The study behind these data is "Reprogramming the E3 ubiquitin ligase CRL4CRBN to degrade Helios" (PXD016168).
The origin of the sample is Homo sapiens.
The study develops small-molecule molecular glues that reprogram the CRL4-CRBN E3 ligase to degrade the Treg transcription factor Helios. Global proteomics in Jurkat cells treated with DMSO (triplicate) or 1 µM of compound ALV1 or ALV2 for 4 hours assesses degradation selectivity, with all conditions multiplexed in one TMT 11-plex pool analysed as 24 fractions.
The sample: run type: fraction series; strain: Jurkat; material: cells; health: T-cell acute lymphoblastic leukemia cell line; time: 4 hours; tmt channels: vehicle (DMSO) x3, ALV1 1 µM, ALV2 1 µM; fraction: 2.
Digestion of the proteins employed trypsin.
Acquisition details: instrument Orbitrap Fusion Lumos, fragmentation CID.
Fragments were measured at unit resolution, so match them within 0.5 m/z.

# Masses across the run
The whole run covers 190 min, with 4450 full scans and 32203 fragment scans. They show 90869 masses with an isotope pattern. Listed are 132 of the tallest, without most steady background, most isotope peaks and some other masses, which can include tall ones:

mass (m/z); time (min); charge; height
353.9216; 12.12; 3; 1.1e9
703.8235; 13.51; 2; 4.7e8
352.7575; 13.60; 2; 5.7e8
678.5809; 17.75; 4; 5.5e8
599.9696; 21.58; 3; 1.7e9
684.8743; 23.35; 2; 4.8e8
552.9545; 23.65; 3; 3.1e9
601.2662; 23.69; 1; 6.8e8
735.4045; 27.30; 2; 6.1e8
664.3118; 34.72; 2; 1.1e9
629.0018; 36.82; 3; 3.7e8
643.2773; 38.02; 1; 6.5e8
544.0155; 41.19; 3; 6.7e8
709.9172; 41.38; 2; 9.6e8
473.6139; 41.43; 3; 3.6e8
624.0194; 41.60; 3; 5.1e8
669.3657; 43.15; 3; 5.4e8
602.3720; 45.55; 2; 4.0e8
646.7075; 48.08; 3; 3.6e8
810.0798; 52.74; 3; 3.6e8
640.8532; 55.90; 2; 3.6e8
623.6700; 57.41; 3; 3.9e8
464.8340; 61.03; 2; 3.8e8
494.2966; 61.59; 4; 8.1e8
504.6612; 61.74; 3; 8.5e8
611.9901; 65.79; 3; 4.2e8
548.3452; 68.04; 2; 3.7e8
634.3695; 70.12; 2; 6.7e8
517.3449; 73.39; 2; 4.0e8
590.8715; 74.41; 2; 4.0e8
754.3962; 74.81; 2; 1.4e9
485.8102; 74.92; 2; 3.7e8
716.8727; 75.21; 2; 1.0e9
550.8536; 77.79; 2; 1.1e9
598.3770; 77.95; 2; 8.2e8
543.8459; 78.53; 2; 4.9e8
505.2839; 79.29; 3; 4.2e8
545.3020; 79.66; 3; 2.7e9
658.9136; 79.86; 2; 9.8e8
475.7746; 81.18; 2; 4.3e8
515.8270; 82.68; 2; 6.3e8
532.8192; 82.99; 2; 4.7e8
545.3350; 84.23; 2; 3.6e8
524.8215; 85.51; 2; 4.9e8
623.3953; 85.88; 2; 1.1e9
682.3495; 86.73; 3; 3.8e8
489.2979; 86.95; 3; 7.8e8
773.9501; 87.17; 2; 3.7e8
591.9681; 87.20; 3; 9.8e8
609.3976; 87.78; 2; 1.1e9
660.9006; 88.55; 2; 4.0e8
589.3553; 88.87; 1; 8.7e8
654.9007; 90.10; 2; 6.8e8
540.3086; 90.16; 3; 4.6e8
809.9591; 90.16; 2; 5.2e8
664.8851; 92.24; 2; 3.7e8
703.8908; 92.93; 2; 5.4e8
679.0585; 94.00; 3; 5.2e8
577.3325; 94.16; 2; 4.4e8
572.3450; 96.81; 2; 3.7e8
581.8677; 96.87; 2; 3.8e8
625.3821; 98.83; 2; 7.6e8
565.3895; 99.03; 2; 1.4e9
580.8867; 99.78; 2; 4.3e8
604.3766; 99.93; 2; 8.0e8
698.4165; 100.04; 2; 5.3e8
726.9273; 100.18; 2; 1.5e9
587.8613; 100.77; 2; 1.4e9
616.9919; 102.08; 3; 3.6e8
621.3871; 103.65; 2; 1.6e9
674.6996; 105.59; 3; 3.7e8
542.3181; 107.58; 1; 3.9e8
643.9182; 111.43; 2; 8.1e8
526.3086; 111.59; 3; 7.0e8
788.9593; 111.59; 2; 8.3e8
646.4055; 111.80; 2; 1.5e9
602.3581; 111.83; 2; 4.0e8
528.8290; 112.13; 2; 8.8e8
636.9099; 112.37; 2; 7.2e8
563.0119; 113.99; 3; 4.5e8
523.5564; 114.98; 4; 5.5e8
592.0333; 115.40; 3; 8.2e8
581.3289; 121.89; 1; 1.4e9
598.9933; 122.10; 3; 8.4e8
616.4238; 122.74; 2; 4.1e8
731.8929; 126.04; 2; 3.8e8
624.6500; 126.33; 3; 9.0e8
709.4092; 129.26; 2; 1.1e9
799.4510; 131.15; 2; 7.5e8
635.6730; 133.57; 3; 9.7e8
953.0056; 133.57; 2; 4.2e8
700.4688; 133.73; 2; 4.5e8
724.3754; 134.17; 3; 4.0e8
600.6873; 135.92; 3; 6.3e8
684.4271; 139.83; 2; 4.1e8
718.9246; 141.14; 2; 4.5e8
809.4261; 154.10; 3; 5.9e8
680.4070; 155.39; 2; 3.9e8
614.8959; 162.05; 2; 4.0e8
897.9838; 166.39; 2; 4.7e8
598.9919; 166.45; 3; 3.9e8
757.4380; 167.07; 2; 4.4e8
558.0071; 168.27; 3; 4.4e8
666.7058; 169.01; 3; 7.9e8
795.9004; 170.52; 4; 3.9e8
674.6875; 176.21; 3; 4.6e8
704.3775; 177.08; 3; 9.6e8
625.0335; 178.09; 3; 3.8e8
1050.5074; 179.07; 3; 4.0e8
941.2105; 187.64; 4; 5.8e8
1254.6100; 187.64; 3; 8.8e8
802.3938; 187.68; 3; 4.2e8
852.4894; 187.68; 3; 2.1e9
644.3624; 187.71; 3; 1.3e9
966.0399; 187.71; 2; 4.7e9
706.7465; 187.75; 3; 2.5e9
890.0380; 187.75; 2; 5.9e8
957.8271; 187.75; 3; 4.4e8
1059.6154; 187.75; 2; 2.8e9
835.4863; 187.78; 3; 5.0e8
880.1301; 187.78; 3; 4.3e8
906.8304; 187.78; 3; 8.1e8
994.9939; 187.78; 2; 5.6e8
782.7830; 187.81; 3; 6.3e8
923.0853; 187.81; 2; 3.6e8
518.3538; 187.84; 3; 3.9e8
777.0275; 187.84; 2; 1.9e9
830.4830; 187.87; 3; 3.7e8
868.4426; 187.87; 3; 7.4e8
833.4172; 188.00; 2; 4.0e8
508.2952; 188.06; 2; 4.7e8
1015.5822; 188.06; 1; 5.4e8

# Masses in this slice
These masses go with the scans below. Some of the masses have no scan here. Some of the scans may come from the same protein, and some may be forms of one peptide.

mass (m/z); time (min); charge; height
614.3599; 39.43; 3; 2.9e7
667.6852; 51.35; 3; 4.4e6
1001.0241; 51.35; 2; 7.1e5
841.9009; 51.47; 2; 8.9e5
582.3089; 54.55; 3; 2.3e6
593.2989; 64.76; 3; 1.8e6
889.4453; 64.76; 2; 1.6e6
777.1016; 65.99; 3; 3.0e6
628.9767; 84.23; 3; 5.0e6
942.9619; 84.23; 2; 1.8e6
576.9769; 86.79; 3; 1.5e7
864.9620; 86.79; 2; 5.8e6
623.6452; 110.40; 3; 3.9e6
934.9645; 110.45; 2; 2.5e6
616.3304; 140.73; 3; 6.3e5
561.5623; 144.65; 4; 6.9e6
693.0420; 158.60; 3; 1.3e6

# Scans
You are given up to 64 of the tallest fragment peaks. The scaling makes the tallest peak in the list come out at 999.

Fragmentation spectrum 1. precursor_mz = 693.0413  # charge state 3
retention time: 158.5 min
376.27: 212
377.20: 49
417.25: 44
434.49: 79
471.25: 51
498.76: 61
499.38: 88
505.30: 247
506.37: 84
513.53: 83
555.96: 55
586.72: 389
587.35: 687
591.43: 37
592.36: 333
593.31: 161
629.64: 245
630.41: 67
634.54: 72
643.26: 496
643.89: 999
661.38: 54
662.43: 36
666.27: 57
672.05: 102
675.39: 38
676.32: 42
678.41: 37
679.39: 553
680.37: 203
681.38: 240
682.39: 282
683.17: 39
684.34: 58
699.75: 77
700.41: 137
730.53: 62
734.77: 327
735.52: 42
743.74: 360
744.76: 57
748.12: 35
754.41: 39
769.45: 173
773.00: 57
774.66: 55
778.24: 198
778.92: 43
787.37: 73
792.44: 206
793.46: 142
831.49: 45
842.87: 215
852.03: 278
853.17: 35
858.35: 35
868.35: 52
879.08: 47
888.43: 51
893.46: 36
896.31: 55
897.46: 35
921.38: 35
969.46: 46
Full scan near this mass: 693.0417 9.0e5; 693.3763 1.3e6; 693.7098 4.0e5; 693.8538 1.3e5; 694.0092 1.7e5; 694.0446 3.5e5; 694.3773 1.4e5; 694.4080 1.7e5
Candidate peptides: {"(+229.16)-LHGDMLEM(+15.99)ILSSEK(+229.16)": "95%"}
Protein: Serine/threonine-protein kinase D2 (PRKD2, Q9BZL6) (or a close relative)
Fragment matches: 376.27 is y1, 377.20 is y1 M+1, 505.30 is y2, 506.37 is y2 M+1, 513.53 is b7²⁺, 586.72 is b8²⁺, 591.43 is y8²⁺, 592.36 is y3, 593.31 is y3 M+1, 643.26 is b9²⁺, 661.38 is y4-H2O, 679.39 is y4, 680.37 is y4 M+1, 743.74 is b11²⁺, 792.44 is y5

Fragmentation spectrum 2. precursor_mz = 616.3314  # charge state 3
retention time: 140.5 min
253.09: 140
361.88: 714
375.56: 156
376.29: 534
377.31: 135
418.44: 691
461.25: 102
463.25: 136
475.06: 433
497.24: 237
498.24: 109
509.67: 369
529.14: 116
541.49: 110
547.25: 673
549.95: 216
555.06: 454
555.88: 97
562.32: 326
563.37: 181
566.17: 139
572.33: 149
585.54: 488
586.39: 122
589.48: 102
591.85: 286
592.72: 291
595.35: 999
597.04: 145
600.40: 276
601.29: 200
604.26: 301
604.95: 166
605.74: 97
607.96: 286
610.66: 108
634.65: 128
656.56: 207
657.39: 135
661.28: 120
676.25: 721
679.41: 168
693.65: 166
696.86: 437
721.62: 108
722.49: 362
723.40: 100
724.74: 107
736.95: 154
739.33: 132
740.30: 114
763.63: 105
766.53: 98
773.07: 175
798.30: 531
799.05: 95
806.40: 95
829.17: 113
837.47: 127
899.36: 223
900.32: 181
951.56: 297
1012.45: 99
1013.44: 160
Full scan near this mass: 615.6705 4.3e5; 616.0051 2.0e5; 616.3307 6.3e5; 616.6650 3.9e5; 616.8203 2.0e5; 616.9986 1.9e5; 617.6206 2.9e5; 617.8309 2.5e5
Candidate peptides: {"(+229.16)-EIIHLLC(+57.02)IEPM(+15.99)PH": "99%"}
Protein: E3 ubiquitin-protein ligase UBR1 (UBR1, Q8IWV7)
Fragment matches: 253.09 is y2, 361.88 is b4²⁺, 418.44 is b5²⁺, 475.06 is b6²⁺, 497.24 is y4, 555.06 is b7²⁺, 585.54 is b3, 586.39 is b3 M+1, 610.66 is precursor-H2O³⁺, 676.25 is b9²⁺, 722.49 is b4, 723.40 is b4 M+1, 724.74 is b10²⁺, 739.33 is y6, 798.30 is b11²⁺, 899.36 is y7, 1012.45 is y8

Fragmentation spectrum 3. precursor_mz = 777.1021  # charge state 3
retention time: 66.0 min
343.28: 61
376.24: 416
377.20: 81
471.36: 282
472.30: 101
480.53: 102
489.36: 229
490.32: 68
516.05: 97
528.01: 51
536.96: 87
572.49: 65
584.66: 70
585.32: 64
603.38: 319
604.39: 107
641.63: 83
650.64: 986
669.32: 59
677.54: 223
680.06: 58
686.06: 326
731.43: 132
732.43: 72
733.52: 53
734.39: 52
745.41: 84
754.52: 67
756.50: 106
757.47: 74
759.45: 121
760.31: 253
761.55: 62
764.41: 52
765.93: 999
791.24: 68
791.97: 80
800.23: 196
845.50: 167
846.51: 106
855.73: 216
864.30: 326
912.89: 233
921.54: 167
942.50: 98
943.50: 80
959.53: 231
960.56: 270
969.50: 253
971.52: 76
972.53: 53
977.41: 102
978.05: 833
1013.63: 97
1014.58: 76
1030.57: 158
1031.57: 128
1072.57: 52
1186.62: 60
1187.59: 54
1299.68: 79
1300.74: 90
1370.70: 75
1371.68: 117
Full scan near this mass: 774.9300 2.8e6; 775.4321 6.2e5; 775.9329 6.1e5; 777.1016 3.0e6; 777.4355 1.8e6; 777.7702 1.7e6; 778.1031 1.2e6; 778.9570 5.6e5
Candidate peptides: {"(+229.16)-LQPTSSQTNLANNQNLK(+229.16)": "99%"}
Protein: Isoform 3 of Serine-rich coiled-coil domain-containing protein 2 (CCSER2, Q9H7U1-3)
Fragment matches: 343.28 is b1, 376.24 is y1, 377.20 is y1 M+1, 471.36 is b2 or y2-H2O, 480.53 is y6²⁺, 489.36 is y2, 490.32 is y2 M+1, 516.05 is y7²⁺, 528.01 is b8-H2O²⁺, 536.96 is b8²⁺, 572.49 is y8²⁺, 603.38 is y3, 604.39 is y3 M+1, 650.64 is b10²⁺, 669.32 is b4, 680.06 is y10²⁺, 686.06 is b11²⁺, 731.43 is y4, 732.43 is y4 M+1, 756.50 is b5, 800.23 is b13²⁺, 845.50 is y5, 846.51 is y5 M+1, 864.30 is b14²⁺, 942.50 is y6-NH3, 959.53 is y6, 971.52 is b7, 972.53 is b7 M+1, 977.41 is b16²⁺, 1013.63 is y7-NH3, 1014.58 is y7-NH3 M+1, 1030.57 is y7, 1031.57 is y7 M+1, 1072.57 is b8, 1186.62 is b9, 1187.59 is b9 M+1, 1299.68 is b10, 1370.70 is b11

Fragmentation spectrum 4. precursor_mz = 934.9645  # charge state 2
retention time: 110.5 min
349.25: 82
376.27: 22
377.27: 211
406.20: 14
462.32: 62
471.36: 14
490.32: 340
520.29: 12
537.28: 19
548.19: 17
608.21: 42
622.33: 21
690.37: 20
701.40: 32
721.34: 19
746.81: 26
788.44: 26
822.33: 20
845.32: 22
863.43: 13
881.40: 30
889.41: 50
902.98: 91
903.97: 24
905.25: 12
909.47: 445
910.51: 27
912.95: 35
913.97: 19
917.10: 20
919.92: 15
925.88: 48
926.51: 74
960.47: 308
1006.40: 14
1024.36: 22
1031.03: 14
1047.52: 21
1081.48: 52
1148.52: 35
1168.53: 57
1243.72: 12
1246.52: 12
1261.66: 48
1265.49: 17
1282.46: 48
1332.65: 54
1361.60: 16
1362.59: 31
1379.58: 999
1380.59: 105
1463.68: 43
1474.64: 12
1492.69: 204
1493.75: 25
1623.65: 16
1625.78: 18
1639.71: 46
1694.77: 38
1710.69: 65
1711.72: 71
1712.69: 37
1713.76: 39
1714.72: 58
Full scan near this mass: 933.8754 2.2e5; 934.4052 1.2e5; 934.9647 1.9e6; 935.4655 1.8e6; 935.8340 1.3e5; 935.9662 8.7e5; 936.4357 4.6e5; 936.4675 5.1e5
Candidate peptides: {"(+229.16)-FLPNSGDSTLAMC(+57.02)AR": "99%"}
Protein: DDB1- and CUL4-associated factor 8 (DCAF8, Q5TAQ9)
Fragment matches: 349.25 is a1, 377.27 is b1, 406.20 is y3, 462.32 is a2, 490.32 is b2, 537.28 is y4, 608.21 is y5, 701.40 is b4, 721.34 is y6, 746.81 is y14²⁺, 788.44 is b5, 822.33 is y7, 909.47 is y8, 910.51 is y8 M+1, 925.88 is precursor-H2O²⁺, 960.47 is b7, 1006.40 is y9-H2O, 1024.36 is y9, 1047.52 is b8, 1081.48 is y10, 1148.52 is b9, 1168.53 is y11, 1261.66 is b10, 1282.46 is y12, 1332.65 is b11, 1361.60 is y13-H2O, 1362.59 is y13-NH3, 1379.58 is y13, 1380.59 is y13 M+1, 1463.68 is b12, 1474.64 is y14-H2O, 1492.69 is y14, 1493.75 is y14 M+1, 1694.77 is b14

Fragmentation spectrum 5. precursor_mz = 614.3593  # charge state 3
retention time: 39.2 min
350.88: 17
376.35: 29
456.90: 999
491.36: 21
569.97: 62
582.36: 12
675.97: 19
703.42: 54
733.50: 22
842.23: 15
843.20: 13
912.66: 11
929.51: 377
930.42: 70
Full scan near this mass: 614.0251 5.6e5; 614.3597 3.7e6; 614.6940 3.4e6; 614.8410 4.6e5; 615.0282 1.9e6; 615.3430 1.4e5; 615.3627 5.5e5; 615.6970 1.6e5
Candidate peptides: {"(+229.16)-LK(+229.16)PDPEPDDK(+229.16)": "99%"}
Protein: PSME3-interacting protein (PSME3IP1, Q9GZU8)
Fragment matches: 376.35 is y1, 456.90 is b4²⁺, 491.36 is y2, 569.97 is b6²⁺, 703.42 is y4, 733.50 is b9²⁺, 912.66 is b4, 929.51 is y6, 930.42 is y6 M+1

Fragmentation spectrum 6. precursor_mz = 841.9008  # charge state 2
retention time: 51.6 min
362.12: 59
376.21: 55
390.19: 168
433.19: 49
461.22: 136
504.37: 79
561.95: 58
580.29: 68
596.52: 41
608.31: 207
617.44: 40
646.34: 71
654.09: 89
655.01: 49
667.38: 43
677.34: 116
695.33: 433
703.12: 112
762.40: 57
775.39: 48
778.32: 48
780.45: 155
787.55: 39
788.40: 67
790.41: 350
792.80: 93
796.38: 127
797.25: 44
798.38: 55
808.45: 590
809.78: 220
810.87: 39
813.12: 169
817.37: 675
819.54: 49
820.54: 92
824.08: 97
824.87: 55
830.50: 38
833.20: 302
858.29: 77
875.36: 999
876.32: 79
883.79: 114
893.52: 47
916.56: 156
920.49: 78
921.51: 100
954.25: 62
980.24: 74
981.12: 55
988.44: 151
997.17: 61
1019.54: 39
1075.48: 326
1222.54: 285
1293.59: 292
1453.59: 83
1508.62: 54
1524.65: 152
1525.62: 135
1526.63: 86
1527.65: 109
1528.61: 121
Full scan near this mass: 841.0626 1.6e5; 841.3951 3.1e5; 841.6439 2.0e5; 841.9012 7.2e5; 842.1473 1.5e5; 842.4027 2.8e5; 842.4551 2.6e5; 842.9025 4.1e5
Candidate peptides: {"(+229.16)-C(+57.02)AFSIPNNC(+57.02)SGAR": "99%"}
Protein: Serine/threonine-protein kinase D2 (PRKD2, Q9BZL6)
Fragment matches: 362.12 is a1, 390.19 is b1 or y4, 433.19 is a2, 461.22 is b2, 580.29 is a3, 608.31 is b3, 646.34 is y6-H2O, 667.38 is a4, 677.34 is b4-H2O, 695.33 is b4, 778.32 is y7, 780.45 is a5, 790.41 is b5-H2O, 808.45 is b5, 833.20 is precursor-H2O²⁺, 858.29 is y8-NH3, 875.36 is y8, 876.32 is y8 M+1, 988.44 is y9, 1019.54 is b7, 1075.48 is y10, 1222.54 is y11, 1293.59 is y12 or b9, 1508.62 is b12

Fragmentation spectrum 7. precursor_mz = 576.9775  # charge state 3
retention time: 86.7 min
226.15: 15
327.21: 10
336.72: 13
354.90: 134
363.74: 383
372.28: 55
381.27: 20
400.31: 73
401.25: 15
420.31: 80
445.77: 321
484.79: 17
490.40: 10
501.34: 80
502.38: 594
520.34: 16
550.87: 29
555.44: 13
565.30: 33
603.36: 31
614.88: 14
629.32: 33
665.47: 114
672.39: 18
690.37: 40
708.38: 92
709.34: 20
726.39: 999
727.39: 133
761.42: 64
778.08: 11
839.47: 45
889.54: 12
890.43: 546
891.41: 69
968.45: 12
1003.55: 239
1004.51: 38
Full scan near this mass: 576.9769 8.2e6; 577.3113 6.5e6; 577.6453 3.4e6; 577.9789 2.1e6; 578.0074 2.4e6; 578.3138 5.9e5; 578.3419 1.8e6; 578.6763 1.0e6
Candidate peptides: {"(+229.16)-MEISAELPQTPQR": "99%"}
Protein: E3 ubiquitin-protein ligase UBR1 (UBR1, Q8IWV7)
Fragment matches: 354.90 is y6-H2O²⁺, 363.74 is y6²⁺, 400.31 is y3, 401.25 is y3 M+1, 420.31 is y7²⁺, 445.77 is b6²⁺, 501.34 is y4, 502.38 is b7²⁺, 550.87 is b8²⁺, 603.36 is b3, 629.32 is y5, 665.47 is b10²⁺, 690.37 is b4, 708.38 is y6-H2O, 726.39 is y6, 727.39 is y6 M+1, 761.42 is b5, 839.47 is y7, 890.43 is b6, 891.41 is b6 M+1, 1003.55 is b7, 1004.51 is b7 M+1

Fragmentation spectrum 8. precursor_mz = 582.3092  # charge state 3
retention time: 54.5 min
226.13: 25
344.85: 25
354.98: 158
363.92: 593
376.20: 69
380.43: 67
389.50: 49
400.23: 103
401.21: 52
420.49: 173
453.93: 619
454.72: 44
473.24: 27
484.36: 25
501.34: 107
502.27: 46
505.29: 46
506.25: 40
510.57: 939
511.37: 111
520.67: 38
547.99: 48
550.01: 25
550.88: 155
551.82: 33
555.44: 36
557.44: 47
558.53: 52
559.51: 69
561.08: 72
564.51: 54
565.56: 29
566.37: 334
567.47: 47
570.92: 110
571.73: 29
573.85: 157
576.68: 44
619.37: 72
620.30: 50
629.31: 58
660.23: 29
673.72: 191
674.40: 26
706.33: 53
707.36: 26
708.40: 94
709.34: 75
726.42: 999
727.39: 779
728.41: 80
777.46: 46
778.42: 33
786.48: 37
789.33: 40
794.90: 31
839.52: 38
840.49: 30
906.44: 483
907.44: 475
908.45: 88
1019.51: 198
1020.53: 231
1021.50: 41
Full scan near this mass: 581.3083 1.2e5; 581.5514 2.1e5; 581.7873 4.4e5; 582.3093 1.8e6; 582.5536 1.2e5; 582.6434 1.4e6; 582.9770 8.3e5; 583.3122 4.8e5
Against scan 7, the neutral mass is about 16.00 Da heavier. Recurring here: scan 7's y3, y4, y5, y6, y6²⁺, y7 and y7²⁺. Moved by the same mass, divided by the ion's charge: scan 7's b3 to 619.37, b4 to 706.33, b5 to 777.46, b6 to 906.44, b6²⁺ to 453.93.
Candidate peptides: {"(+229.16)-M(+15.99)EISAELPQTPQR": "99%"}
Protein: E3 ubiquitin-protein ligase UBR1 (UBR1, Q8IWV7)
Fragment matches: 363.92 is y6²⁺, 400.23 is y3, 420.49 is y7²⁺, 453.93 is b6²⁺, 501.34 is y4, 502.27 is y4 M+1, 510.57 is b7²⁺, 619.37 is b3, 629.31 is y5, 673.72 is b10²⁺, 706.33 is b4, 707.36 is b4 M+1, 708.40 is y6-H2O, 726.42 is y6, 777.46 is b5, 839.52 is y7, 906.44 is b6, 1019.51 is b7

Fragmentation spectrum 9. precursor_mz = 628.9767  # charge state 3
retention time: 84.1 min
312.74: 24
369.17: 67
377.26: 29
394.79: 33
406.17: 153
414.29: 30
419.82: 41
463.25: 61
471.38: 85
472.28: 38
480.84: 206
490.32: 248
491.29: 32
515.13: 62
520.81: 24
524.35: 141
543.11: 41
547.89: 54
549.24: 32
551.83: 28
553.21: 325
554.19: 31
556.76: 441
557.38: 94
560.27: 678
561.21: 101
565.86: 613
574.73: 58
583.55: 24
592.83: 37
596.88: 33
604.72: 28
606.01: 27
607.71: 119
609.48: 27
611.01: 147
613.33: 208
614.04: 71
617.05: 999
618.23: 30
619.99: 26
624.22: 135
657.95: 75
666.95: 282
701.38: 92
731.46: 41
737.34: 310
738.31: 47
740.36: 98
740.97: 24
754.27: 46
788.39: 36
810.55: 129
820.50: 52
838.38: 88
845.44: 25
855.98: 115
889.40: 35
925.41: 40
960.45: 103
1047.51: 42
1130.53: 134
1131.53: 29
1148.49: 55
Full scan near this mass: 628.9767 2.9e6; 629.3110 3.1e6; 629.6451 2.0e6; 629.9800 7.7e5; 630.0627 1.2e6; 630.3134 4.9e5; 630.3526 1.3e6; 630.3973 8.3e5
Against scan 4, this peptide measures about 15.99 Da heavier. Recurring here: that scan's b1, b2, b4, b5, b7, b8, b9 and y3. Moved by the same mass: scan 4's y4 to 553.21, y5 to 624.22, y6 to 737.34, y7 to 838.38, y8 to 925.41.
Candidate peptides: {"(+229.16)-FLPNSGDSTLAM(+15.99)C(+57.02)AR": "99%"}
Protein: DDB1- and CUL4-associated factor 8 (DCAF8, Q5TAQ9)
Fragment matches: 369.17 is y6²⁺, 377.26 is b1, 406.17 is y3, 419.82 is y7²⁺, 463.25 is y8²⁺, 480.84 is b7²⁺, 490.32 is b2, 491.29 is b2 M+1, 520.81 is y9²⁺, 524.35 is b8²⁺, 549.24 is y10²⁺, 553.21 is y4, 554.19 is y4 M+1, 565.86 is b9-H2O²⁺, 574.73 is b9²⁺, 592.83 is y11²⁺, 624.22 is y5, 666.95 is b11²⁺, 701.38 is b4, 737.34 is y6, 738.31 is y6 M+1, 740.36 is b12²⁺, 788.39 is b5, 838.38 is y7, 845.44 is b6, 855.98 is b14²⁺, 925.41 is y8, 960.45 is b7, 1047.51 is b8, 1130.53 is b9-H2O, 1148.49 is b9

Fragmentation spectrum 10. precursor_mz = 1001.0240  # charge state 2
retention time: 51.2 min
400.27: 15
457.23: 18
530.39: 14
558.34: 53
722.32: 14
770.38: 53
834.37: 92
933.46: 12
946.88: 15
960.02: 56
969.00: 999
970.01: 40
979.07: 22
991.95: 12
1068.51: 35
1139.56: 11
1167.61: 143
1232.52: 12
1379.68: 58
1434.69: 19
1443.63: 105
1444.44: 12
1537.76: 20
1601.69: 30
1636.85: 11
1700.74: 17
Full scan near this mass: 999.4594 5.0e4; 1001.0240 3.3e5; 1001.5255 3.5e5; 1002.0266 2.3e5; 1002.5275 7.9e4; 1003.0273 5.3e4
Candidate peptides: {"(+229.16)-AVGTPGGGGGGAVPGISAM(+15.99)SR": "90%"}
Protein: Protein PRRC2A (PRRC2A, P48634)
Fragment matches: 400.27 is b2, 457.23 is b3, 558.34 is b4, 834.37 is y8, 933.46 is y9, 1068.51 is b12, 1167.61 is b13, 1434.69 is b16, 1443.63 is y17, 1444.44 is y17 M+1, 1601.69 is y19

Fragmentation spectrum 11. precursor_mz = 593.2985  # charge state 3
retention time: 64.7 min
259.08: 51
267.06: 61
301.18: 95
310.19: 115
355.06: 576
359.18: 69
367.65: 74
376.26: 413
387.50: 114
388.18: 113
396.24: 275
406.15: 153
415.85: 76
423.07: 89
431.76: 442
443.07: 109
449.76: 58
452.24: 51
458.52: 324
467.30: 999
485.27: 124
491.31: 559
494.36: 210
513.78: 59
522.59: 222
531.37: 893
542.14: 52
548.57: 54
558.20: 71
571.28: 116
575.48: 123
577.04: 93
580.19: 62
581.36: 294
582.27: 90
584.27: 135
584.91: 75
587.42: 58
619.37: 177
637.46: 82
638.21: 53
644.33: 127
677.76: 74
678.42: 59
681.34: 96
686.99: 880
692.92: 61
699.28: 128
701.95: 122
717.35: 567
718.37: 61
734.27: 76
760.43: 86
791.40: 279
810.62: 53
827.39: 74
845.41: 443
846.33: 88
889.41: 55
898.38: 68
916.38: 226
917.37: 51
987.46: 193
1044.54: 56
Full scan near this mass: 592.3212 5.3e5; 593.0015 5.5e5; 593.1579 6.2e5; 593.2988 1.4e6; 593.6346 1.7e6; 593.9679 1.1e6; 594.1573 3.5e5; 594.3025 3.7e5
Candidate peptides: {"EEFPTLQAAGDQDK(+229.16)": "99%"}
Protein: Protein PRRC2A (PRRC2A, P48634)
Fragment matches: 259.08 is b2, 310.19 is y3²⁺, 367.65 is y4²⁺, 376.26 is y1, 388.18 is b3-H2O, 396.24 is y5²⁺, 406.15 is b3, 431.76 is y6²⁺, 449.76 is b8-H2O²⁺, 458.52 is b8²⁺ or y7-H2O²⁺, 467.30 is y7²⁺, 485.27 is b9-H2O²⁺ or b4-H2O, 491.31 is y2, 494.36 is b9²⁺, 513.78 is b10-H2O²⁺, 531.37 is y8²⁺, 571.28 is b11-H2O²⁺, 580.19 is b11²⁺, 619.37 is y3, 644.33 is b12²⁺, 686.99 is y11²⁺, 692.92 is b13-H2O²⁺, 699.28 is b6-H2O, 701.95 is b13²⁺, 717.35 is b6, 718.37 is b6 M+1, 734.27 is y4, 760.43 is y12²⁺, 791.40 is y5, 827.39 is b7-H2O, 845.41 is b7, 846.33 is b7 M+1, 898.38 is b8-H2O, 916.38 is b8, 917.37 is b8 M+1, 987.46 is b9

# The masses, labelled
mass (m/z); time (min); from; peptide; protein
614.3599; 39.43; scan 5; (+229.16)-LK(+229.16)PDPEPDDK(+229.16); PSME3IP1
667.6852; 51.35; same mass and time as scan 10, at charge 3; (+229.16)-AVGTPGGGGGGAVPGISAM(+15.99)SR; PRRC2A
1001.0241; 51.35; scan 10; (+229.16)-AVGTPGGGGGGAVPGISAM(+15.99)SR; PRRC2A
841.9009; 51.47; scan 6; (+229.16)-C(+57.02)AFSIPNNC(+57.02)SGAR; PRKD2
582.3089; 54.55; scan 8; (+229.16)-M(+15.99)EISAELPQTPQR; UBR1
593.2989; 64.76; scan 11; EEFPTLQAAGDQDK(+229.16); PRRC2A
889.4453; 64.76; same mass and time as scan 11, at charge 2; EEFPTLQAAGDQDK(+229.16); PRRC2A
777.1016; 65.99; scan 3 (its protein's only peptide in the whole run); (+229.16)-LQPTSSQTNLANNQNLK(+229.16); CCSER2 (rests on one peptide)
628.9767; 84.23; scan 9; (+229.16)-FLPNSGDSTLAM(+15.99)C(+57.02)AR; DCAF8
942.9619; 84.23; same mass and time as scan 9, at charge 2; (+229.16)-FLPNSGDSTLAM(+15.99)C(+57.02)AR; DCAF8
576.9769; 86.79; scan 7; (+229.16)-MEISAELPQTPQR; UBR1
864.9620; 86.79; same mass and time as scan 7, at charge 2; (+229.16)-MEISAELPQTPQR; UBR1
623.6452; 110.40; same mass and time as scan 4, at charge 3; (+229.16)-FLPNSGDSTLAMC(+57.02)AR; DCAF8
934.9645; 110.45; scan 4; (+229.16)-FLPNSGDSTLAMC(+57.02)AR; DCAF8
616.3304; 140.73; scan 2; (+229.16)-EIIHLLC(+57.02)IEPM(+15.99)PH; UBR1
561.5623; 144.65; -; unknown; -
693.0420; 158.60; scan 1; (+229.16)-LHGDMLEM(+15.99)ILSSEK(+229.16); PRKD2 (or a close relative)

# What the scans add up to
- Scans 1 and 6: 2 peptides of Serine/threonine-protein kinase D2 (PRKD2, Q9BZL6). These scans cover residues 180-192 and 630-643 of its 878 residues. 1 of the peptides could also come from a close relative.
- Scans 2, 7 and 8: 2 peptides of E3 ubiquitin-protein ligase UBR1 (UBR1, Q8IWV7). These scans cover residues 12-24 and 771-783 of its 1749 residues.
- Scans 10 and 11: 2 peptides of Protein PRRC2A (PRRC2A, P48634). These scans cover residues 168-181 and 1350-1370 of its 2157 residues.